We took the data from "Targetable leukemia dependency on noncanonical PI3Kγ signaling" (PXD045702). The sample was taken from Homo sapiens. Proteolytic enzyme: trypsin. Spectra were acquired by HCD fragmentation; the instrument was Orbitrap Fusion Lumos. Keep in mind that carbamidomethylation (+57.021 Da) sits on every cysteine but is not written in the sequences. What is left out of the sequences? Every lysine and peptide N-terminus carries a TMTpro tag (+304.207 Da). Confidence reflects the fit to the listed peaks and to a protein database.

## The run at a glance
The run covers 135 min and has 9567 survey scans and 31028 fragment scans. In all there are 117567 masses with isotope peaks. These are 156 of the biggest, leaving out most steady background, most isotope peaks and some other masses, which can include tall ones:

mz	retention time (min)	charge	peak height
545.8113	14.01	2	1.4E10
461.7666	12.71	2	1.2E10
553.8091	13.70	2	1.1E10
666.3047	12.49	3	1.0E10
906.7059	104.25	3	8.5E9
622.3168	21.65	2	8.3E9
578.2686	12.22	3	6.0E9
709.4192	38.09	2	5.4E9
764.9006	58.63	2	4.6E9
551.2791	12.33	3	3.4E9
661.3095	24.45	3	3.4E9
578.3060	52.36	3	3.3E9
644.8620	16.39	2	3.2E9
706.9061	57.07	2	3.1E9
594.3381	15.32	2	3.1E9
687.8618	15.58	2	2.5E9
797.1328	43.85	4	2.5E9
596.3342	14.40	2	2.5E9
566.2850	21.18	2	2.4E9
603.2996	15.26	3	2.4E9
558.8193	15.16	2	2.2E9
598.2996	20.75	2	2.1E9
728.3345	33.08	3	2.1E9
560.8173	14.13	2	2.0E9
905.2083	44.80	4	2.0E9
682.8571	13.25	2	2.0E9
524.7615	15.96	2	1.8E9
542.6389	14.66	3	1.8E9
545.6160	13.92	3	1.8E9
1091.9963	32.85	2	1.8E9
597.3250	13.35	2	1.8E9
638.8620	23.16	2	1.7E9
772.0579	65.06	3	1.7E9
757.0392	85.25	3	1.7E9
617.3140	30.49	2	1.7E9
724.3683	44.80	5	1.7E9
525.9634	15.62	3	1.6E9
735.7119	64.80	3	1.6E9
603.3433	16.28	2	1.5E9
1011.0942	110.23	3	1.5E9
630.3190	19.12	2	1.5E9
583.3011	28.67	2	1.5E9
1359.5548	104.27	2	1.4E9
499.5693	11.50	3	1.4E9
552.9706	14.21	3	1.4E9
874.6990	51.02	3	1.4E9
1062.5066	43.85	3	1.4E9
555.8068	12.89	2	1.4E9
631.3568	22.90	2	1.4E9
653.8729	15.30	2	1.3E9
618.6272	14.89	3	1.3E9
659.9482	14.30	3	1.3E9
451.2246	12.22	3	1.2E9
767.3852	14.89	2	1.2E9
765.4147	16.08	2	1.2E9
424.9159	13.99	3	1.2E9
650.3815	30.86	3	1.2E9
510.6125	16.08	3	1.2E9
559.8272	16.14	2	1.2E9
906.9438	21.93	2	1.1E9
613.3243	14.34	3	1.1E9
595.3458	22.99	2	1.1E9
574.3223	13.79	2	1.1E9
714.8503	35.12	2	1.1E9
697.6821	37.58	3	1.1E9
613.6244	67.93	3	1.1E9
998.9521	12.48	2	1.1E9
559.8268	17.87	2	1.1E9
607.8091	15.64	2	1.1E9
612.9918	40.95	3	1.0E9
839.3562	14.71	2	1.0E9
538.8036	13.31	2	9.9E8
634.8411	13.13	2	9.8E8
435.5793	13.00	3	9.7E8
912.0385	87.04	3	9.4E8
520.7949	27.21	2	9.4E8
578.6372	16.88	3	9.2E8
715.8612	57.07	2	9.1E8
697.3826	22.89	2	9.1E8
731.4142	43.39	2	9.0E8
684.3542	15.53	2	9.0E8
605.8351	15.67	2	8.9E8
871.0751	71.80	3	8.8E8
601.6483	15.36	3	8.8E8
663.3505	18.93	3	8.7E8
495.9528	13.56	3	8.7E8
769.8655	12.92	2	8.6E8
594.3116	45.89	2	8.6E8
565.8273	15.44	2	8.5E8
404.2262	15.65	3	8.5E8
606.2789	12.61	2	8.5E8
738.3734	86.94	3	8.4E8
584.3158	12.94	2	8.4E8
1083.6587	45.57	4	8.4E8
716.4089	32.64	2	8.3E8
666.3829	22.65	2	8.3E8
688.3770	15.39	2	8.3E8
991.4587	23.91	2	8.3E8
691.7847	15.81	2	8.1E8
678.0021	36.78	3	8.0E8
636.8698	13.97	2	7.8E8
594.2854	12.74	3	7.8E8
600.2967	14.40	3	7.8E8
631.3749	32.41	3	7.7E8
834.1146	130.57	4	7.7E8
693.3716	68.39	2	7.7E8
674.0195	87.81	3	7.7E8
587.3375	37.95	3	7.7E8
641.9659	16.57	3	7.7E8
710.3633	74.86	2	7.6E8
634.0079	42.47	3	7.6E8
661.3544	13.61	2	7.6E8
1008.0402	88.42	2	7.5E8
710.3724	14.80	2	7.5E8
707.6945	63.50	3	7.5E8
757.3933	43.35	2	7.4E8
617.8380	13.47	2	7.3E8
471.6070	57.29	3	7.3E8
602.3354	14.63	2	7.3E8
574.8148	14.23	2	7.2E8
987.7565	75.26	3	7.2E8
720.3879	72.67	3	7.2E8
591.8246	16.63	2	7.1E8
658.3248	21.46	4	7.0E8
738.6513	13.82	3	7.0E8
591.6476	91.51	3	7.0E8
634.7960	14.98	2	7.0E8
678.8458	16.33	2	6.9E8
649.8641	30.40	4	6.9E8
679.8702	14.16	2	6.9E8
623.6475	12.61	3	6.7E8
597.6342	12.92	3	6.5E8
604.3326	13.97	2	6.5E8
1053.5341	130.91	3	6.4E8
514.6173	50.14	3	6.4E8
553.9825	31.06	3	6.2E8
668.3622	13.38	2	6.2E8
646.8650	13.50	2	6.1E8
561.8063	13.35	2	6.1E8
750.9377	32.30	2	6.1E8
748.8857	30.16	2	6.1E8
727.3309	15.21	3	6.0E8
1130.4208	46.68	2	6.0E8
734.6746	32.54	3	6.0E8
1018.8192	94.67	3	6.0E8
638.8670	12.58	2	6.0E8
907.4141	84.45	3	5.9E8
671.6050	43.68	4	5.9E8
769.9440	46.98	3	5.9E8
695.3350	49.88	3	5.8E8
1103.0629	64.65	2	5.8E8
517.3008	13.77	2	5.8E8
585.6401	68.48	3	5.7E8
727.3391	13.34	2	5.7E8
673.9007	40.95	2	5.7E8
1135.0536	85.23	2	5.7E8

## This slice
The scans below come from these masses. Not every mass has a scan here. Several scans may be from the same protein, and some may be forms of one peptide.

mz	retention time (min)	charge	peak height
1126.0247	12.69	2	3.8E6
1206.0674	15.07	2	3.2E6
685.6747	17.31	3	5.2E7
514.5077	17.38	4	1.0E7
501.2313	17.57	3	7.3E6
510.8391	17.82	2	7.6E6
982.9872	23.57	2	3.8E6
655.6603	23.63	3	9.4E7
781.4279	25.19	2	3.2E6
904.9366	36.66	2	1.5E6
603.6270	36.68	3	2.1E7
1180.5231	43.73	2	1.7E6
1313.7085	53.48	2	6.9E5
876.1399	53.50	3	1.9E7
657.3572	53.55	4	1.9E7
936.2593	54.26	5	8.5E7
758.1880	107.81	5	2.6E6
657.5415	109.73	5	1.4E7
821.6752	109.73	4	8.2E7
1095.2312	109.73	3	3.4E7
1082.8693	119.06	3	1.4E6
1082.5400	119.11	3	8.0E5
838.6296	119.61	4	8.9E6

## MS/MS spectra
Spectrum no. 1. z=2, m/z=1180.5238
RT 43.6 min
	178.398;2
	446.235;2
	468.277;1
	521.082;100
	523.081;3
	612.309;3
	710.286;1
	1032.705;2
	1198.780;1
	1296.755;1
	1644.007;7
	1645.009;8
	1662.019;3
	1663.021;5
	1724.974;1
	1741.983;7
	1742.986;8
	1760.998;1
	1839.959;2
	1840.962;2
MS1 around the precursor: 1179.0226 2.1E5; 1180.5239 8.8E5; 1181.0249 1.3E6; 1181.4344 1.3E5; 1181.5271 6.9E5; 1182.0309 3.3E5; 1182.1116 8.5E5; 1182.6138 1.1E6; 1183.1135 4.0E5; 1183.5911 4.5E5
Best match: YPDLYPQEDEDEEEER, uncertain
Interpreted peaks:
	178.398;2 (unassigned)
	446.235;2 (unassigned)
	468.277;1 (b1)
	521.082;100 (unassigned)
	523.081;3 (unassigned)
	612.309;3 (unassigned)
	710.286;1 (unassigned)
	1032.705;2 (unassigned)
	1198.780;1 (unassigned)
	1296.755;1 (unassigned)
	1644.007;7 (unassigned)
	1645.009;8 (unassigned)
	1662.019;3 (unassigned)
	1663.021;5 (unassigned)
	1724.974;1 (unassigned)
	1741.983;7 (unassigned)
	1742.986;8 (unassigned)
	1760.998;1 (unassigned)
	1839.959;2 (unassigned)
	1840.962;2 (unassigned)

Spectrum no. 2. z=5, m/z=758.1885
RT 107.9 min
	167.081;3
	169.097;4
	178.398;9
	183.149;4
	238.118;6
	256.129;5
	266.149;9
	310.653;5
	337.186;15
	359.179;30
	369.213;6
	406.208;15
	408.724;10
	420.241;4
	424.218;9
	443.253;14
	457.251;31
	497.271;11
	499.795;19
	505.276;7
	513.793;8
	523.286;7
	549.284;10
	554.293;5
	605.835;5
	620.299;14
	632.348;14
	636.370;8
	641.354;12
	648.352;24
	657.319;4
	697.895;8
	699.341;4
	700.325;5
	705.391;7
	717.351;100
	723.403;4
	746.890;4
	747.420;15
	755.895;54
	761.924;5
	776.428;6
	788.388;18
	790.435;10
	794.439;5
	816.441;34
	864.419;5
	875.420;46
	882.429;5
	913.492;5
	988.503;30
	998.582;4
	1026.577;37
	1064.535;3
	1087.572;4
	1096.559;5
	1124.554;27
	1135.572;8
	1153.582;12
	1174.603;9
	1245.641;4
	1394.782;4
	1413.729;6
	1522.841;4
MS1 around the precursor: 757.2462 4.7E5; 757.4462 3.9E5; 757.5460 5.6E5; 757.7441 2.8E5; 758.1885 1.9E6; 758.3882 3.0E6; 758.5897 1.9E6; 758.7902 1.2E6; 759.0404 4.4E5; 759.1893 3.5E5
Best match: DEVVS[Phospho]PLPSALQGPSGSLSAPPAASVISAPPSSSSR, secure
Interpreted peaks:
	167.081;3 (unassigned)
	169.097;4 (AP internal)
	178.398;9 (unassigned)
	183.149;4 (unassigned)
	238.118;6 (PSA-H2O internal)
	256.129;5 (PSA internal)
	266.149;9 (APP internal)
	310.653;5 (y6²⁺)
	337.186;15 (APPA internal)
	359.179;30 (y7²⁺)
	369.213;6 (LPSA internal)
	406.208;15 (unassigned)
	408.724;10 (unassigned)
	420.241;4 (b1)
	424.218;9 (PPAAS internal)
	443.253;14 (unassigned)
	457.251;31 (unassigned)
	497.271;11 (PSALQ internal)
	499.795;19 (unassigned)
	505.276;7 (unassigned)
	513.793;8 (unassigned)
	523.286;7 (PPAASV internal)
	549.284;10 (b2)
	554.293;5 (PSALQG internal)
	605.835;5 (unassigned)
	620.299;14 (y6)
	632.348;14 (unassigned)
	636.370;8 (unassigned)
	641.354;12 (unassigned)
	648.352;24 (b3)
	657.319;4 (unassigned)
	697.895;8 (unassigned)
	699.341;4 (y7-H2O)
	700.325;5 (y7-NH3)
	705.391;7 (unassigned)
	717.351;100 (y7)
	723.403;4 (unassigned)
	746.890;4 (y16-H2O²⁺)
	747.420;15 (b4)
	755.895;54 (y16²⁺)
	761.924;5 (unassigned)
	776.428;6 (unassigned)
	788.388;18 (y8)
	790.435;10 (unassigned)
	794.439;5 (unassigned)
	816.441;34 (b5-H3PO4)
	864.419;5 (unassigned)
	875.420;46 (y9)
	882.429;5 (unassigned)
	913.492;5 (b6-H3PO4)
	988.503;30 (y10)
	998.582;4 (unassigned)
	1026.577;37 (b7-H3PO4)
	1064.535;3 (unassigned)
	1087.572;4 (y11)
	1096.559;5 (a7)
	1124.554;27 (b7)
	1135.572;8 (unassigned)
	1153.582;12 (unassigned)
	1174.603;9 (y12)
	1245.641;4 (y13)
	1394.782;4 (b11-H3PO4)
	1413.729;6 (y15)
	1522.841;4 (b12-H3PO4)

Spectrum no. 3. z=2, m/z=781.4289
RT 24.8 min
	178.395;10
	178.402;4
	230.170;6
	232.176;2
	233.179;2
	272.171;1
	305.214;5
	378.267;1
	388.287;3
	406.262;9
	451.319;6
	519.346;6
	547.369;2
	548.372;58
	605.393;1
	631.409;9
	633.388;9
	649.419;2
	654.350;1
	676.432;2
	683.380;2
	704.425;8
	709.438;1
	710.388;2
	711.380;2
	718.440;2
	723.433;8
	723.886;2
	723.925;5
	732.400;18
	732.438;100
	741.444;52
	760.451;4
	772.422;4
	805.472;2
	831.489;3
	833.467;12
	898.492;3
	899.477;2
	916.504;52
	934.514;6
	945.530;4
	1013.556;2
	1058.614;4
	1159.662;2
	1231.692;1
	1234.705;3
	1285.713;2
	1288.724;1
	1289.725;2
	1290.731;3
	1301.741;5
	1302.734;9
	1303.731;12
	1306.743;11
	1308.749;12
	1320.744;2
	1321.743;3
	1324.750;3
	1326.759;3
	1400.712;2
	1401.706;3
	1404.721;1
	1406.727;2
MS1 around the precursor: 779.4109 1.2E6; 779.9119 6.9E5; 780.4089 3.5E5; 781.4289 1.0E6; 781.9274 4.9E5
Best match: TLNAET[Phospho]PK, secure
Interpreted peaks:
	178.395;10 (unassigned)
	178.402;4 (unassigned)
	230.170;6 (unassigned)
	232.176;2 (unassigned)
	233.179;2 (unassigned)
	272.171;1 (unassigned)
	305.214;5 (intact tag)
	378.267;1 (a1)
	388.287;3 (unassigned)
	406.262;9 (b1)
	451.319;6 (y1)
	519.346;6 (b2)
	547.369;2 (unassigned)
	548.372;58 (y2)
	605.393;1 (a3)
	631.409;9 (y3-H3PO4)
	633.388;9 (b3)
	649.419;2 (unassigned)
	654.350;1 (unassigned)
	676.432;2 (a4)
	683.380;2 (unassigned)
	704.425;8 (b4)
	709.438;1 (unassigned)
	710.388;2 (unassigned)
	711.380;2 (y3-H2O)
	718.440;2 (unassigned)
	723.433;8 (unassigned)
	723.886;2 (unassigned)
	723.925;5 (unassigned)
	732.400;18 (unassigned)
	732.438;100 (precursor-H3PO4²⁺)
	741.444;52 (unassigned)
	760.451;4 (y4-H3PO4)
	772.422;4 (precursor-H2O²⁺)
	805.472;2 (a5)
	831.489;3 (y5-H3PO4)
	833.467;12 (b5)
	898.492;3 (unassigned)
	899.477;2 (unassigned)
	916.504;52 (b6-H3PO4)
	934.514;6 (unassigned)
	945.530;4 (y6-H3PO4)
	1013.556;2 (b7-H3PO4)
	1058.614;4 (y7-H3PO4)
	1159.662;2 (unassigned)
	1231.692;1 (unassigned)
	1234.705;3 (unassigned)
	1285.713;2 (unassigned)
	1288.724;1 (unassigned)
	1289.725;2 (unassigned)
	1290.731;3 (unassigned)
	1301.741;5 (unassigned)
	1302.734;9 (unassigned)
	1303.731;12 (unassigned)
	1306.743;11 (unassigned)
	1308.749;12 (unassigned)
	1320.744;2 (unassigned)
	1321.743;3 (unassigned)
	1324.750;3 (unassigned)
	1326.759;3 (unassigned)
	1400.712;2 (unassigned)
	1401.706;3 (unassigned)
	1404.721;1 (unassigned)
	1406.727;2 (unassigned)

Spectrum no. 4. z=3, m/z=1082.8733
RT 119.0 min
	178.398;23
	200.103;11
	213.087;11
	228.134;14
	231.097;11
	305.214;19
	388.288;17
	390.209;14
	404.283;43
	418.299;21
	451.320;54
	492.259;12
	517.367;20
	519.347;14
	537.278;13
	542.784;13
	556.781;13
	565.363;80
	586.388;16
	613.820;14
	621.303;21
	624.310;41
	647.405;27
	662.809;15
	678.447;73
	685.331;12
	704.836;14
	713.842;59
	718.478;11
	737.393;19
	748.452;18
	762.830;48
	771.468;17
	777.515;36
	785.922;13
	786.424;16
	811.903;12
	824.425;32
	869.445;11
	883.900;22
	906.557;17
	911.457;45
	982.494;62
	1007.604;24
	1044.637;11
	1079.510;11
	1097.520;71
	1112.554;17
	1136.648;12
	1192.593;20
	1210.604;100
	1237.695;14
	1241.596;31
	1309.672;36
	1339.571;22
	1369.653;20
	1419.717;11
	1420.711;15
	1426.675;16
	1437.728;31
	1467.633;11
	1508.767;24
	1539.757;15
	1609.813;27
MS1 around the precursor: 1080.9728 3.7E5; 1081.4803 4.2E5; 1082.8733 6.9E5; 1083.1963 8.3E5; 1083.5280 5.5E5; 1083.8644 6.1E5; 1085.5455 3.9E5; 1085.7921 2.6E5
Best match: LTQTS[Phospho]S[Phospho]TEQLNVLETETEVLNK at M+1, uncertain; LTQTS[Phospho]ST[Phospho]EQLNVLETETEVLNK at M+1, outside chance; LTQTSS[Phospho]T[Phospho]EQLNVLETETEVLNK at M+1, outside chance
Same sequence; the site is what is uncertain.
Interpreted peaks (best match):
	178.398;23 (unassigned)
	200.103;11 (unassigned)
	213.087;11 (unassigned)
	228.134;14 (unassigned)
	231.097;11 (unassigned)
	305.214;19 (intact tag)
	388.288;17 (unassigned)
	390.209;14 (unassigned)
	404.283;43 (unassigned)
	418.299;21 (b1)
	451.320;54 (y1)
	492.259;12 (unassigned)
	517.367;20 (unassigned)
	519.347;14 (b2)
	537.278;13 (unassigned)
	542.784;13 (unassigned)
	556.781;13 (unassigned)
	565.363;80 (y2)
	586.388;16 (unassigned)
	613.820;14 (unassigned)
	621.303;21 (unassigned)
	624.310;41 (unassigned)
	647.405;27 (b3)
	662.809;15 (unassigned)
	678.447;73 (y3)
	685.331;12 (unassigned)
	704.836;14 (unassigned)
	713.842;59 (unassigned)
	718.478;11 (unassigned)
	737.393;19 (unassigned)
	748.452;18 (b4)
	762.830;48 (unassigned)
	771.468;17 (unassigned)
	777.515;36 (y4)
	785.922;13 (unassigned)
	786.424;16 (unassigned)
	811.903;12 (unassigned)
	824.425;32 (unassigned)
	869.445;11 (unassigned)
	883.900;22 (unassigned)
	906.557;17 (y5)
	911.457;45 (unassigned)
	982.494;62 (unassigned)
	1007.604;24 (y6)
	1044.637;11 (unassigned)
	1079.510;11 (unassigned)
	1097.520;71 (unassigned)
	1112.554;17 (unassigned)
	1136.648;12 (y7)
	1192.593;20 (unassigned)
	1210.604;100 (unassigned)
	1237.695;14 (y8)
	1241.596;31 (unassigned)
	1309.672;36 (unassigned)
	1339.571;22 (unassigned)
	1369.653;20 (unassigned)
	1419.717;11 (unassigned)
	1420.711;15 (unassigned)
	1426.675;16 (unassigned)
	1437.728;31 (unassigned)
	1467.633;11 (unassigned)
	1508.767;24 (unassigned)
	1539.757;15 (unassigned)
	1609.813;27 (unassigned)

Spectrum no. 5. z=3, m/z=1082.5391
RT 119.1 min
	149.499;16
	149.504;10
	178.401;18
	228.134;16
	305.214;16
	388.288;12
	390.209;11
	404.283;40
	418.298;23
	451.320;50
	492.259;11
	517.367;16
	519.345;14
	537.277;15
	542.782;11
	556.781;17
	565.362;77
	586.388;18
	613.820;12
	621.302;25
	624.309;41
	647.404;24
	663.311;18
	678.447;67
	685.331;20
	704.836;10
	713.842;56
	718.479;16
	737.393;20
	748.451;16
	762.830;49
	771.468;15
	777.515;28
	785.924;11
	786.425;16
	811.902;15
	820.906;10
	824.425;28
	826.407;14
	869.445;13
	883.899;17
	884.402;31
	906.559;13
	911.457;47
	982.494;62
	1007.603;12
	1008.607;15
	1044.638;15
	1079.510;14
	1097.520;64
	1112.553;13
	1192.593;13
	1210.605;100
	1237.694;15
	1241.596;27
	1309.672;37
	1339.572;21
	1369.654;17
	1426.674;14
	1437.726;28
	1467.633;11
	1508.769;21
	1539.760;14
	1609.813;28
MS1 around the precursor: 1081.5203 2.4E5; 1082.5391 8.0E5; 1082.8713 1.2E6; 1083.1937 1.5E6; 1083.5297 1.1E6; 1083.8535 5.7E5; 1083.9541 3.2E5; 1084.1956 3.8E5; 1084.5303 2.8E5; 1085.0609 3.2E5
Best match: LTQTS[Phospho]S[Phospho]TEQLNVLETETEVLNK, uncertain; LTQTS[Phospho]ST[Phospho]EQLNVLETETEVLNK, outside chance; LTQTSS[Phospho]T[Phospho]EQLNVLETETEVLNK, outside chance
Same sequence; the site is what is uncertain.
Interpreted peaks (best match):
	149.499;16 (unassigned)
	149.504;10 (unassigned)
	178.401;18 (unassigned)
	228.134;16 (unassigned)
	305.214;16 (intact tag)
	388.288;12 (unassigned)
	390.209;11 (unassigned)
	404.283;40 (unassigned)
	418.298;23 (b1)
	451.320;50 (y1)
	492.259;11 (unassigned)
	517.367;16 (unassigned)
	519.345;14 (b2)
	537.277;15 (unassigned)
	542.782;11 (unassigned)
	556.781;17 (unassigned)
	565.362;77 (y2)
	586.388;18 (unassigned)
	613.820;12 (unassigned)
	621.302;25 (unassigned)
	624.309;41 (unassigned)
	647.404;24 (b3)
	663.311;18 (unassigned)
	678.447;67 (y3)
	685.331;20 (unassigned)
	704.836;10 (unassigned)
	713.842;56 (unassigned)
	718.479;16 (unassigned)
	737.393;20 (unassigned)
	748.451;16 (b4)
	762.830;49 (unassigned)
	771.468;15 (unassigned)
	777.515;28 (y4)
	785.924;11 (unassigned)
	786.425;16 (unassigned)
	811.902;15 (unassigned)
	820.906;10 (unassigned)
	824.425;28 (unassigned)
	826.407;14 (unassigned)
	869.445;13 (unassigned)
	883.899;17 (unassigned)
	884.402;31 (unassigned)
	906.559;13 (y5)
	911.457;47 (unassigned)
	982.494;62 (unassigned)
	1007.603;12 (y6)
	1008.607;15 (unassigned)
	1044.638;15 (unassigned)
	1079.510;14 (unassigned)
	1097.520;64 (unassigned)
	1112.553;13 (unassigned)
	1192.593;13 (unassigned)
	1210.605;100 (unassigned)
	1237.694;15 (y8)
	1241.596;27 (unassigned)
	1309.672;37 (unassigned)
	1339.572;21 (unassigned)
	1369.654;17 (unassigned)
	1426.674;14 (unassigned)
	1437.726;28 (unassigned)
	1467.633;11 (unassigned)
	1508.769;21 (unassigned)
	1539.760;14 (unassigned)
	1609.813;28 (unassigned)

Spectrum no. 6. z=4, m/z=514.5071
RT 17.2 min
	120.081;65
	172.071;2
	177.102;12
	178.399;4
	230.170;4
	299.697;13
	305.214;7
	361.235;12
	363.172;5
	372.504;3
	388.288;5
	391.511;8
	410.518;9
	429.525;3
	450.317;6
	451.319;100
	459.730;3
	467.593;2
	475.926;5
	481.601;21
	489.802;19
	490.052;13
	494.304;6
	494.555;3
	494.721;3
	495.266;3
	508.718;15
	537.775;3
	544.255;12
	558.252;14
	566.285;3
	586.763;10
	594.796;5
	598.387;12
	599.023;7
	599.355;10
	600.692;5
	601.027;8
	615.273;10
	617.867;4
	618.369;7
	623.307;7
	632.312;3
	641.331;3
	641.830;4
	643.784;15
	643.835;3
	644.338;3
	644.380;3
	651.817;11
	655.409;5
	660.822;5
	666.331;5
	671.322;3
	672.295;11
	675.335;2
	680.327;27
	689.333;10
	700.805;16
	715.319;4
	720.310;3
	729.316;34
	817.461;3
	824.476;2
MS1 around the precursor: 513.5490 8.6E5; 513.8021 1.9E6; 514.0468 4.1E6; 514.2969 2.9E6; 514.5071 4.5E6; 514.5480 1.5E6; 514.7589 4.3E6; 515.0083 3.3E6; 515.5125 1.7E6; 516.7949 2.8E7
Best match: RNS[Phospho]CNVGGGGGGFK, secure
Interpreted peaks:
	120.081;65 (imm. F)
	172.071;2 (GGG internal)
	177.102;12 (unassigned)
	178.399;4 (unassigned)
	230.170;4 (unassigned)
	299.697;13 (y2²⁺)
	305.214;7 (intact tag)
	361.235;12 (unassigned)
	363.172;5 (b3-NH3²⁺)
	372.504;3 (unassigned)
	388.288;5 (unassigned)
	391.511;8 (unassigned)
	410.518;9 (unassigned)
	429.525;3 (unassigned)
	450.317;6 (unassigned)
	451.319;100 (y1)
	459.730;3 (b5-H3PO4²⁺)
	467.593;2 (unassigned)
	475.926;5 (unassigned)
	481.601;21 (unassigned)
	489.802;19 (unassigned)
	490.052;13 (unassigned)
	494.304;6 (unassigned)
	494.555;3 (unassigned)
	494.721;3 (unassigned)
	495.266;3 (unassigned)
	508.718;15 (b5²⁺)
	537.775;3 (b7-H3PO4²⁺)
	544.255;12 (unassigned)
	558.252;14 (b6²⁺)
	566.285;3 (b8-H3PO4²⁺)
	586.763;10 (b7²⁺)
	594.796;5 (b9-H3PO4²⁺)
	598.387;12 (y2)
	599.023;7 (unassigned)
	599.355;10 (unassigned)
	600.692;5 (unassigned)
	601.027;8 (unassigned)
	615.273;10 (b8²⁺)
	617.867;4 (unassigned)
	618.369;7 (unassigned)
	623.307;7 (b10-H3PO4²⁺)
	632.312;3 (unassigned)
	641.331;3 (unassigned)
	641.830;4 (unassigned)
	643.784;15 (b9²⁺)
	643.835;3 (unassigned)
	644.338;3 (unassigned)
	644.380;3 (b3-H3PO4)
	651.817;11 (b11-H3PO4²⁺)
	655.409;5 (y3)
	660.822;5 (unassigned)
	666.331;5 (unassigned)
	671.322;3 (unassigned)
	672.295;11 (b10²⁺)
	675.335;2 (unassigned)
	680.327;27 (b12-H3PO4²⁺)
	689.333;10 (unassigned)
	700.805;16 (b11²⁺)
	715.319;4 (unassigned)
	720.310;3 (b12-H2O²⁺)
	729.316;34 (b12²⁺)
	817.461;3 (unassigned)
	824.476;2 (unassigned)

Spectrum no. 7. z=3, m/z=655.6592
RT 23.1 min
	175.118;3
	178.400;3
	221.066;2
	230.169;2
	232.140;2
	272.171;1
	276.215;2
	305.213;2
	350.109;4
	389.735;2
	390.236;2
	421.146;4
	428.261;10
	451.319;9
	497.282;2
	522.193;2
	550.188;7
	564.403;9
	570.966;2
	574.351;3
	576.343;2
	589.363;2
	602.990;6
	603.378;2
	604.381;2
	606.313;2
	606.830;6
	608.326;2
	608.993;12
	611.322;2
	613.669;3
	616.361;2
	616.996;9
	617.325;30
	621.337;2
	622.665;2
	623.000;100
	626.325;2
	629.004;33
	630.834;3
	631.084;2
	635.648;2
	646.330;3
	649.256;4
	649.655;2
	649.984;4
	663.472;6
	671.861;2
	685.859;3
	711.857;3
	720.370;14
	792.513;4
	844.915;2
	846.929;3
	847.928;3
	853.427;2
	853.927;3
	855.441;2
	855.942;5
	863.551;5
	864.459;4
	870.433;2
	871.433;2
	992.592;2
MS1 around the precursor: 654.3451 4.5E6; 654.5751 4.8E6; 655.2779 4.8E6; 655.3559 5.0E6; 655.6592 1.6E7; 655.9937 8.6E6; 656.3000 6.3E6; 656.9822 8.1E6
Best match: RDNTFFRES[Phospho]PVGR, secure
Interpreted peaks:
	175.118;3 (y1)
	178.400;3 (unassigned)
	221.066;2 (unassigned)
	230.169;2 (unassigned)
	232.140;2 (y2)
	272.171;1 (unassigned)
	276.215;2 (unassigned)
	305.213;2 (intact tag)
	350.109;4 (unassigned)
	389.735;2 (unassigned)
	390.236;2 (unassigned)
	421.146;4 (S[Phospho]PVG internal)
	428.261;10 (y4)
	451.319;9 (unassigned)
	497.282;2 (y5-H3PO4)
	522.193;2 (unassigned)
	550.188;7 (unassigned)
	564.403;9 (unassigned)
	570.966;2 (unassigned)
	574.351;3 (unassigned)
	576.343;2 (b2)
	589.363;2 (unassigned)
	602.990;6 (unassigned)
	603.378;2 (unassigned)
	604.381;2 (unassigned)
	606.313;2 (unassigned)
	606.830;6 (unassigned)
	608.326;2 (unassigned)
	608.993;12 (unassigned)
	611.322;2 (unassigned)
	613.669;3 (unassigned)
	616.361;2 (unassigned)
	616.996;9 (unassigned)
	617.325;30 (unassigned)
	621.337;2 (b7²⁺)
	622.665;2 (unassigned)
	623.000;100 (precursor-H3PO4³⁺)
	626.325;2 (y6-H3PO4)
	629.004;33 (unassigned)
	630.834;3 (unassigned)
	631.084;2 (unassigned)
	635.648;2 (unassigned)
	646.330;3 (y11-H3PO4²⁺)
	649.256;4 (unassigned)
	649.655;2 (precursor-H2O³⁺)
	649.984;4 (precursor-NH3³⁺)
	663.472;6 (unassigned)
	671.861;2 (unassigned)
	685.859;3 (b8²⁺)
	711.857;3 (unassigned)
	720.370;14 (b9-H3PO4²⁺)
	792.513;4 (unassigned)
	844.915;2 (unassigned)
	846.929;3 (unassigned)
	847.928;3 (unassigned)
	853.427;2 (unassigned)
	853.927;3 (unassigned)
	855.441;2 (unassigned)
	855.942;5 (unassigned)
	863.551;5 (unassigned)
	864.459;4 (unassigned)
	870.433;2 (unassigned)
	871.433;2 (unassigned)
	992.592;2 (unassigned)

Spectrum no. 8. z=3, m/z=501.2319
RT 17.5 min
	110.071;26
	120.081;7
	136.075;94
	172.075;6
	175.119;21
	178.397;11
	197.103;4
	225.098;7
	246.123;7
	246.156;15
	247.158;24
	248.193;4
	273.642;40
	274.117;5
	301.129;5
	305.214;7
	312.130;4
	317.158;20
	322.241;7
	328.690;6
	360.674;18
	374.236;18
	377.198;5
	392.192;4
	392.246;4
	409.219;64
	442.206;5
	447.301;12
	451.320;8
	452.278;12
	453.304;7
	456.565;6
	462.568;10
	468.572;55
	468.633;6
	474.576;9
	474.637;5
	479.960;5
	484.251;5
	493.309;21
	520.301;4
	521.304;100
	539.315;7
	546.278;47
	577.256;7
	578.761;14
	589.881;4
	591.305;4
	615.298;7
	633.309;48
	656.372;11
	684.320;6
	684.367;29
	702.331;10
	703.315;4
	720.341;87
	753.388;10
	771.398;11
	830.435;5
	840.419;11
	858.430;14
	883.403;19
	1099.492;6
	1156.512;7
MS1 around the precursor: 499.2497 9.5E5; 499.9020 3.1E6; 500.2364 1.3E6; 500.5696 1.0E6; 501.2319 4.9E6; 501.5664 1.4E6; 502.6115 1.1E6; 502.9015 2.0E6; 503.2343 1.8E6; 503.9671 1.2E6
Best match: S[Phospho]FYSSHYAR, secure
Interpreted peaks:
	110.071;26 (imm. H)
	120.081;7 (imm. F)
	136.075;94 (imm. Y)
	172.075;6 (unassigned)
	175.119;21 (y1)
	178.397;11 (unassigned)
	197.103;4 (SH-CO internal)
	225.098;7 (SH internal)
	246.123;7 (unassigned)
	246.156;15 (y2)
	247.158;24 (unassigned)
	248.193;4 (unassigned)
	273.642;40 (y4²⁺)
	274.117;5 (unassigned)
	301.129;5 (HY internal)
	305.214;7 (intact tag)
	312.130;4 (SSH internal)
	317.158;20 (y5²⁺)
	322.241;7 (unassigned)
	328.690;6 (unassigned)
	360.674;18 (y6²⁺)
	374.236;18 (unassigned)
	377.198;5 (unassigned)
	392.192;4 (y3-NH3)
	392.246;4 (unassigned)
	409.219;64 (y3)
	442.206;5 (y7²⁺)
	447.301;12 (unassigned)
	451.320;8 (unassigned)
	452.278;12 (unassigned)
	453.304;7 (unassigned)
	456.565;6 (unassigned)
	462.568;10 (unassigned)
	468.572;55 (precursor-H3PO4³⁺)
	468.633;6 (unassigned)
	474.576;9 (unassigned)
	474.637;5 (unassigned)
	479.960;5 (unassigned)
	484.251;5 (unassigned)
	493.309;21 (unassigned)
	520.301;4 (unassigned)
	521.304;100 (b2-H3PO4)
	539.315;7 (unassigned)
	546.278;47 (y4)
	577.256;7 (unassigned)
	578.761;14 (unassigned)
	589.881;4 (unassigned)
	591.305;4 (unassigned)
	615.298;7 (y5-H2O)
	633.309;48 (y5)
	656.372;11 (unassigned)
	684.320;6 (unassigned)
	684.367;29 (b3-H3PO4)
	702.331;10 (y6-H2O)
	703.315;4 (y6-NH3)
	720.341;87 (y6)
	753.388;10 (unassigned)
	771.398;11 (b4-H3PO4)
	830.435;5 (unassigned)
	840.419;11 (unassigned)
	858.430;14 (b5-H3PO4)
	883.403;19 (y7)
	1099.492;6 (unassigned)
	1156.512;7 (unassigned)

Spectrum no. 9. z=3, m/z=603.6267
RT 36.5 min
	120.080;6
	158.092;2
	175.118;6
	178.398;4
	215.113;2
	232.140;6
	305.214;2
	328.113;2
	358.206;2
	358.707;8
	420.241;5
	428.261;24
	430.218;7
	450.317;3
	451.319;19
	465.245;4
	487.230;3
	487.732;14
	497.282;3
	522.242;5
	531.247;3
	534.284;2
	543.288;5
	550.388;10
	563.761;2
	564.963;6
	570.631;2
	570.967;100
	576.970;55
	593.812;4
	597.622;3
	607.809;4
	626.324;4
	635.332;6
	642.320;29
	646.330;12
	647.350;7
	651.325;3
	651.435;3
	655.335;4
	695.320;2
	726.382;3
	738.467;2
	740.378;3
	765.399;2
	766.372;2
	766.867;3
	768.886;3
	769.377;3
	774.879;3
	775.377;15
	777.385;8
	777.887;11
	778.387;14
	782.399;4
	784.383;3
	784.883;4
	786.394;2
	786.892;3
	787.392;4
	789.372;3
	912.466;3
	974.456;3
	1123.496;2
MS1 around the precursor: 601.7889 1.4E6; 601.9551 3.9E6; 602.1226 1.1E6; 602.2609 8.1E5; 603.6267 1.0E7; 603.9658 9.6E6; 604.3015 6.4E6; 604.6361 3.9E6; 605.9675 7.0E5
Against scan 7, the neutral mass is about 156.10 Da lighter. The peaks in common include that scan's y1, y2 and y4. Moved by the same mass, divided by the ion's charge: that scan's b2 to 420.241 (b1 here), b7²⁺ to 543.288 (b6²⁺ here), b8²⁺ to 607.809 (b7²⁺ here).
Best match: DNTFFRES[Phospho]PVGR, secure
Interpreted peaks:
	120.080;6 (imm. F)
	158.092;2 (y1-NH3)
	175.118;6 (y1)
	178.398;4 (unassigned)
	215.113;2 (y2-NH3)
	232.140;6 (y2)
	305.214;2 (intact tag)
	328.113;2 (unassigned)
	358.206;2 (unassigned)
	358.707;8 (unassigned)
	420.241;5 (b1)
	428.261;24 (y4)
	430.218;7 (unassigned)
	450.317;3 (unassigned)
	451.319;19 (unassigned)
	465.245;4 (unassigned)
	487.230;3 (unassigned)
	487.732;14 (unassigned)
	497.282;3 (y5-H3PO4)
	522.242;5 (unassigned)
	531.247;3 (unassigned)
	534.284;2 (b2)
	543.288;5 (b6²⁺)
	550.388;10 (unassigned)
	563.761;2 (unassigned)
	564.963;6 (unassigned)
	570.631;2 (unassigned)
	570.967;100 (precursor-H3PO4³⁺)
	576.970;55 (unassigned)
	593.812;4 (unassigned)
	597.622;3 (precursor-H2O³⁺)
	607.809;4 (b7²⁺)
	626.324;4 (y6-H3PO4)
	635.332;6 (b3)
	642.320;29 (b8-H3PO4²⁺)
	646.330;12 (y11-H3PO4²⁺)
	647.350;7 (unassigned)
	651.325;3 (unassigned)
	651.435;3 (unassigned)
	655.335;4 (unassigned)
	695.320;2 (y11²⁺)
	726.382;3 (unassigned)
	738.467;2 (unassigned)
	740.378;3 (b10-H3PO4²⁺)
	765.399;2 (unassigned)
	766.372;2 (unassigned)
	766.867;3 (unassigned)
	768.886;3 (b11-H3PO4²⁺)
	769.377;3 (unassigned)
	774.879;3 (unassigned)
	775.377;15 (unassigned)
	777.385;8 (unassigned)
	777.887;11 (unassigned)
	778.387;14 (unassigned)
	782.399;4 (b4)
	784.383;3 (unassigned)
	784.883;4 (unassigned)
	786.394;2 (unassigned)
	786.892;3 (unassigned)
	787.392;4 (unassigned)
	789.372;3 (b10²⁺)
	912.466;3 (unassigned)
	974.456;3 (unassigned)
	1123.496;2 (unassigned)

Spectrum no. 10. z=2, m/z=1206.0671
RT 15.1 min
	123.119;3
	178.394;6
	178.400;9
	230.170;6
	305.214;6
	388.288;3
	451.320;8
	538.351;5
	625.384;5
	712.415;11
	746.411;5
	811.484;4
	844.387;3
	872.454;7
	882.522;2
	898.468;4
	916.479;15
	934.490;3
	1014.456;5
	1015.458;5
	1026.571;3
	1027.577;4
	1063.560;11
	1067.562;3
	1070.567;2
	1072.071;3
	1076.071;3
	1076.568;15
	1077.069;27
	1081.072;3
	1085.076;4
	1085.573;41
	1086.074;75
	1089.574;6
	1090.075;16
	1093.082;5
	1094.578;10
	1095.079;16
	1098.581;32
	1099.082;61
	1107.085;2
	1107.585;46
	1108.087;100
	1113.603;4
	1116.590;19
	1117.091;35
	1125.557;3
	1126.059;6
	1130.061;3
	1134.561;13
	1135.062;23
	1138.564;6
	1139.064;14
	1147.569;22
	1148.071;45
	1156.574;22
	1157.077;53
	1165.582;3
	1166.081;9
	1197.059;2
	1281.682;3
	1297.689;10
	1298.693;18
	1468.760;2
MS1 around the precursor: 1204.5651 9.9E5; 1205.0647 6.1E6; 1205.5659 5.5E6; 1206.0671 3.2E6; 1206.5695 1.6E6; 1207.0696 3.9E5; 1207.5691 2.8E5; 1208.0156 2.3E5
Best match: TS[Phospho]RDTS[Phospho]PSSGSAVSSSK at M+2, uncertain; T[Phospho]SRDTS[Phospho]PSSGSAVSSSK at M+2, outside chance; TS[Phospho]RDT[Phospho]SPSSGSAVSSSK at M+2, outside chance; T[Phospho]SRDT[Phospho]SPSSGSAVSSSK at M+2, outside chance
Same sequence; the site is what is uncertain.
Interpreted peaks (best match):
	123.119;3 (unassigned)
	178.394;6 (unassigned)
	178.400;9 (unassigned)
	230.170;6 (unassigned)
	305.214;6 (intact tag)
	388.288;3 (unassigned)
	451.320;8 (y1)
	538.351;5 (y2)
	625.384;5 (y3)
	712.415;11 (y4)
	746.411;5 (b4-H3PO4)
	811.484;4 (y5)
	844.387;3 (b4)
	872.454;7 (unassigned)
	882.522;2 (y6)
	898.468;4 (unassigned)
	916.479;15 (unassigned)
	934.490;3 (unassigned)
	1014.456;5 (b6-H3PO4)
	1015.458;5 (b6-H3PO4 isotope)
	1026.571;3 (y8)
	1027.577;4 (y8 isotope)
	1063.560;11 (unassigned)
	1067.562;3 (unassigned)
	1070.567;2 (unassigned)
	1072.071;3 (unassigned)
	1076.071;3 (unassigned)
	1076.568;15 (unassigned)
	1077.069;27 (unassigned)
	1081.072;3 (unassigned)
	1085.076;4 (unassigned)
	1085.573;41 (unassigned)
	1086.074;75 (unassigned)
	1089.574;6 (unassigned)
	1090.075;16 (unassigned)
	1093.082;5 (unassigned)
	1094.578;10 (unassigned)
	1095.079;16 (unassigned)
	1098.581;32 (unassigned)
	1099.082;61 (unassigned)
	1107.085;2 (unassigned)
	1107.585;46 (unassigned)
	1108.087;100 (unassigned)
	1113.603;4 (y9)
	1116.590;19 (unassigned)
	1117.091;35 (unassigned)
	1125.557;3 (unassigned)
	1126.059;6 (unassigned)
	1130.061;3 (unassigned)
	1134.561;13 (unassigned)
	1135.062;23 (unassigned)
	1138.564;6 (unassigned)
	1139.064;14 (unassigned)
	1147.569;22 (unassigned)
	1148.071;45 (unassigned)
	1156.574;22 (unassigned)
	1157.077;53 (unassigned)
	1165.582;3 (unassigned)
	1166.081;9 (unassigned)
	1197.059;2 (unassigned)
	1281.682;3 (unassigned)
	1297.689;10 (y11)
	1298.693;18 (y11 isotope)
	1468.760;2 (unassigned)

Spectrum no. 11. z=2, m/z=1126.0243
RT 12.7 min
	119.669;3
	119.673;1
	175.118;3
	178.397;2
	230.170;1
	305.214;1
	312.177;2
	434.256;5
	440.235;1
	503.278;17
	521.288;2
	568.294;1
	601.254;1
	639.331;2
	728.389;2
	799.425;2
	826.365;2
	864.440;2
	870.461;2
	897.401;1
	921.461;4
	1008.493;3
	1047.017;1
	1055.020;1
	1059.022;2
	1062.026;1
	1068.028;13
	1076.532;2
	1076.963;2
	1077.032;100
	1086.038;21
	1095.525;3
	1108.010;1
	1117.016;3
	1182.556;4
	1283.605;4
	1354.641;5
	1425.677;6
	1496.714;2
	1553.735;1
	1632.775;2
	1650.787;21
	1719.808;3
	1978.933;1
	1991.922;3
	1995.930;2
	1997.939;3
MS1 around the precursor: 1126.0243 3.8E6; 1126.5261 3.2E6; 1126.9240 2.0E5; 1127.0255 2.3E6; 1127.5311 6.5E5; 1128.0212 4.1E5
Best match: ES[Phospho]PGAAATSSSGPQAQQHR, secure
Interpreted peaks:
	119.669;3 (unassigned)
	119.673;1 (unassigned)
	175.118;3 (y1)
	178.397;2 (unassigned)
	230.170;1 (unassigned)
	305.214;1 (intact tag)
	312.177;2 (y2)
	434.256;5 (b1)
	440.235;1 (y3)
	503.278;17 (b2-H3PO4)
	521.288;2 (unassigned)
	568.294;1 (y4)
	601.254;1 (b2)
	639.331;2 (y5)
	728.389;2 (b5-H3PO4)
	799.425;2 (b6-H3PO4)
	826.365;2 (b5)
	864.440;2 (y7)
	870.461;2 (b7-H3PO4)
	897.401;1 (b6)
	921.461;4 (y8)
	1008.493;3 (y9)
	1047.017;1 (unassigned)
	1055.020;1 (unassigned)
	1059.022;2 (unassigned)
	1062.026;1 (unassigned)
	1068.028;13 (unassigned)
	1076.532;2 (unassigned)
	1076.963;2 (unassigned)
	1077.032;100 (precursor-H3PO4²⁺)
	1086.038;21 (unassigned)
	1095.525;3 (y10)
	1108.010;1 (unassigned)
	1117.016;3 (precursor-H2O²⁺)
	1182.556;4 (y11)
	1283.605;4 (y12)
	1354.641;5 (y13)
	1425.677;6 (y14)
	1496.714;2 (y15)
	1553.735;1 (y16)
	1632.775;2 (y17-H2O)
	1650.787;21 (y17)
	1719.808;3 (y18-H3PO4)
	1978.933;1 (b18-H3PO4)
	1991.922;3 (unassigned)
	1995.930;2 (unassigned)
	1997.939;3 (unassigned)

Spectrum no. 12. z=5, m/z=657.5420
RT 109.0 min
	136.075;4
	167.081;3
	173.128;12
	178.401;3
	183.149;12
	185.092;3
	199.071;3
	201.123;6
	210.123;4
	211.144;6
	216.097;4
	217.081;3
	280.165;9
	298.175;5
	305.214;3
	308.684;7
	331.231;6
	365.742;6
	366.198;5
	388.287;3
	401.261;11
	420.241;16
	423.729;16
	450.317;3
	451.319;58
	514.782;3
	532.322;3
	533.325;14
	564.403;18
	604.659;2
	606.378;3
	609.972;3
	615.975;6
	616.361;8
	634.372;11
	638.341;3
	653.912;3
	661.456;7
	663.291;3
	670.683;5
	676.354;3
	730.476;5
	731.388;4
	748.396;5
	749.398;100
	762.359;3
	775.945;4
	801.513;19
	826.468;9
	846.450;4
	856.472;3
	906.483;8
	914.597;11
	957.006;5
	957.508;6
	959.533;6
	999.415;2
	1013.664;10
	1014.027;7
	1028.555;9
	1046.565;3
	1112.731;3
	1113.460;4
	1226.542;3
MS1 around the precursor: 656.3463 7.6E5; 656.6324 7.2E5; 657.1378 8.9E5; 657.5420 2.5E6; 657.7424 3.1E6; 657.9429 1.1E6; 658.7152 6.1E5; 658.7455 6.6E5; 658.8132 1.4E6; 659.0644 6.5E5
Best match: DITDPLSLNTCTDEGHVVLAS[Phospho]PLK, secure
Interpreted peaks:
	136.075;4 (unassigned)
	167.081;3 (unassigned)
	173.128;12 (LS-CO internal)
	178.401;3 (unassigned)
	183.149;12 (PL-CO internal)
	185.092;3 (unassigned)
	199.071;3 (TD-H2O internal)
	201.123;6 (LS internal)
	210.123;4 (unassigned)
	211.144;6 (PL internal)
	216.097;4 (NT internal)
	217.081;3 (TD internal)
	280.165;9 (PLS-H2O internal)
	298.175;5 (PLS internal)
	305.214;3 (intact tag)
	308.684;7 (unassigned)
	331.231;6 (y3²⁺)
	365.742;6 (y4-H3PO4²⁺)
	366.198;5 (unassigned)
	388.287;3 (unassigned)
	401.261;11 (y5-H3PO4²⁺)
	420.241;16 (b1)
	423.729;16 (unassigned)
	450.317;3 (unassigned)
	451.319;58 (y1)
	514.782;3 (unassigned)
	532.322;3 (unassigned)
	533.325;14 (b2)
	564.403;18 (y2)
	604.659;2 (unassigned)
	606.378;3 (a3)
	609.972;3 (unassigned)
	615.975;6 (unassigned)
	616.361;8 (b3-H2O)
	634.372;11 (b3)
	638.341;3 (unassigned)
	653.912;3 (y10-H3PO4²⁺)
	661.456;7 (y3)
	663.291;3 (unassigned)
	670.683;5 (unassigned)
	676.354;3 (unassigned)
	730.476;5 (y4-H3PO4)
	731.388;4 (b4-H2O)
	748.396;5 (unassigned)
	749.398;100 (b4)
	762.359;3 (unassigned)
	775.945;4 (y12-H3PO4²⁺)
	801.513;19 (y5-H3PO4)
	826.468;9 (y13-H3PO4²⁺)
	846.450;4 (b5)
	856.472;3 (unassigned)
	906.483;8 (y14-H3PO4²⁺)
	914.597;11 (y6-H3PO4)
	957.006;5 (y15-H3PO4²⁺)
	957.508;6 (y15-H3PO4²⁺ isotope)
	959.533;6 (b6)
	999.415;2 (unassigned)
	1013.664;10 (y7-H3PO4)
	1014.027;7 (y16-H3PO4²⁺)
	1028.555;9 (b7-H2O)
	1046.565;3 (b7)
	1112.731;3 (y8-H3PO4)
	1113.460;4 (unassigned)
	1226.542;3 (unassigned)

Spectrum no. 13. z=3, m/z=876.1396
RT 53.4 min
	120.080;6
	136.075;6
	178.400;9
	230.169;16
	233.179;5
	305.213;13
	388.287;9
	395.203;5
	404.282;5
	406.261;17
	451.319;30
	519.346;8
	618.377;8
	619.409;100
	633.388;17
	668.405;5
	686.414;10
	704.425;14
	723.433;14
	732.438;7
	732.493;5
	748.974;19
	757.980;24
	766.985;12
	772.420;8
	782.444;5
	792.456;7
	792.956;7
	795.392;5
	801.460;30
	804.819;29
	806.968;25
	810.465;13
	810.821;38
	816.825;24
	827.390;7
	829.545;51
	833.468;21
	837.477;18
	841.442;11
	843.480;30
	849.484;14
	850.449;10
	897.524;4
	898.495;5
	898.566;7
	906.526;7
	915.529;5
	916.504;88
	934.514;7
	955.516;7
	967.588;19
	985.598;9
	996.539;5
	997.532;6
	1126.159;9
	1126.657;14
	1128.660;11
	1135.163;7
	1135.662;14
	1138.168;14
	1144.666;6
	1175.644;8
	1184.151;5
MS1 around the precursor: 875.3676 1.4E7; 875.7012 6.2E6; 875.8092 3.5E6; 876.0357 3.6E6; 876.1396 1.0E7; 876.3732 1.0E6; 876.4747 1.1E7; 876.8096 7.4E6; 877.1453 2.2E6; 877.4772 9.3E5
Against scan 3, this peptide measures about 1064.55 Da heavier. The peaks in common include that scan's b1, b2, b3, b4, b5 and y1.
Best match: TLNAET[Phospho]PKSS[Phospho]PLPAK, secure
Interpreted peaks:
	120.080;6 (unassigned)
	136.075;6 (unassigned)
	178.400;9 (unassigned)
	230.169;16 (unassigned)
	233.179;5 (unassigned)
	305.213;13 (intact tag)
	388.287;9 (unassigned)
	395.203;5 (unassigned)
	404.282;5 (unassigned)
	406.261;17 (b1)
	451.319;30 (y1)
	519.346;8 (b2)
	618.377;8 (unassigned)
	619.409;100 (y3)
	633.388;17 (b3)
	668.405;5 (unassigned)
	686.414;10 (b4-H2O)
	704.425;14 (b4)
	723.433;14 (b8-H3PO4²⁺)
	732.438;7 (unassigned)
	732.493;5 (y4)
	748.974;19 (unassigned)
	757.980;24 (y9-H3PO4²⁺)
	766.985;12 (unassigned)
	772.420;8 (b8²⁺)
	782.444;5 (unassigned)
	792.456;7 (unassigned)
	792.956;7 (unassigned)
	795.392;5 (unassigned)
	801.460;30 (unassigned)
	804.819;29 (unassigned)
	806.968;25 (y9²⁺)
	810.465;13 (unassigned)
	810.821;38 (unassigned)
	816.825;24 (unassigned)
	827.390;7 (unassigned)
	829.545;51 (y5)
	833.468;21 (b5)
	837.477;18 (unassigned)
	841.442;11 (unassigned)
	843.480;30 (precursor-H3PO4³⁺)
	849.484;14 (unassigned)
	850.449;10 (b10-H3PO4²⁺)
	897.524;4 (unassigned)
	898.495;5 (unassigned)
	898.566;7 (y6-H3PO4)
	906.526;7 (unassigned)
	915.529;5 (unassigned)
	916.504;88 (b6-H3PO4)
	934.514;7 (unassigned)
	955.516;7 (b12-H3PO4²⁺)
	967.588;19 (unassigned)
	985.598;9 (y7-H3PO4)
	996.539;5 (y6)
	997.532;6 (unassigned)
	1126.159;9 (unassigned)
	1126.657;14 (unassigned)
	1128.660;11 (unassigned)
	1135.163;7 (unassigned)
	1135.662;14 (unassigned)
	1138.168;14 (unassigned)
	1144.666;6 (unassigned)
	1175.644;8 (unassigned)
	1184.151;5 (unassigned)

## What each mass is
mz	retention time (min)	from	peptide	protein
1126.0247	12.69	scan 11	ES[Phospho]PGAAATSSSGPQAQQHR	MEPCE
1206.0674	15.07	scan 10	TS[Phospho]RDTS[Phospho]PSSGSAVSSSK at M+2 (site uncertain)	PPHLN1
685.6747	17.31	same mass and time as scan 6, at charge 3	RNS[Phospho]CNVGGGGGGFK	MEPCE
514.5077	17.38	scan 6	RNS[Phospho]CNVGGGGGGFK	MEPCE
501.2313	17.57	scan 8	S[Phospho]FYSSHYAR	PPHLN1
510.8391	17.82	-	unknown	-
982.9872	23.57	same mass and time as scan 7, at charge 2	RDNTFFRES[Phospho]PVGR	PPHLN1
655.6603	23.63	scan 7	RDNTFFRES[Phospho]PVGR	PPHLN1
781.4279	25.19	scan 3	TLNAET[Phospho]PK	MEPCE
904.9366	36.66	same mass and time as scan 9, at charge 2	DNTFFRES[Phospho]PVGR	PPHLN1
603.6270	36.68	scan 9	DNTFFRES[Phospho]PVGR	PPHLN1
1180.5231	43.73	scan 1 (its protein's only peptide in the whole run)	YPDLYPQEDEDEEEER (uncertain)	CHCHD4, if the peptide is right (rests on one peptide)
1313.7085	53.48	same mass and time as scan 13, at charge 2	TLNAET[Phospho]PKSS[Phospho]PLPAK	MEPCE
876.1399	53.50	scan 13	TLNAET[Phospho]PKSS[Phospho]PLPAK	MEPCE
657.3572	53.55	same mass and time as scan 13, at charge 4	TLNAET[Phospho]PKSS[Phospho]PLPAK	MEPCE
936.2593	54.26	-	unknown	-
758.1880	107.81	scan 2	DEVVS[Phospho]PLPSALQGPSGSLSAPPAASVISAPPSSSSR	MEPCE
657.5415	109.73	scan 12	DITDPLSLNTCTDEGHVVLAS[Phospho]PLK	MEPCE
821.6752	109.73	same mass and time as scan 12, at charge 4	DITDPLSLNTCTDEGHVVLAS[Phospho]PLK	MEPCE
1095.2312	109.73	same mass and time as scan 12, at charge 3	DITDPLSLNTCTDEGHVVLAS[Phospho]PLK	MEPCE
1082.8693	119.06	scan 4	LTQTS[Phospho]S[Phospho]TEQLNVLETETEVLNK at M+1 (site uncertain)	WDR44
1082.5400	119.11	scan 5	LTQTS[Phospho]S[Phospho]TEQLNVLETETEVLNK (site uncertain)	WDR44
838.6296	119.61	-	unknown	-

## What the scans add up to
- Scans 2, 3, 6, 11, 12 and 13: 6 peptides of 7SK snRNA methylphosphate capping enzyme (MEPCE, Q7L2J0). These scans cover residues 68-86, 150-163, 208-222, 234-257 and 326-361 of its 689 residues.
- Scans 7, 8, 9 and 10: 4 peptides of Periphilin-1 (PPHLN1, Q8NEY8). These scans cover residues 110-118, 125-137 and 200-216 of its 458 residues.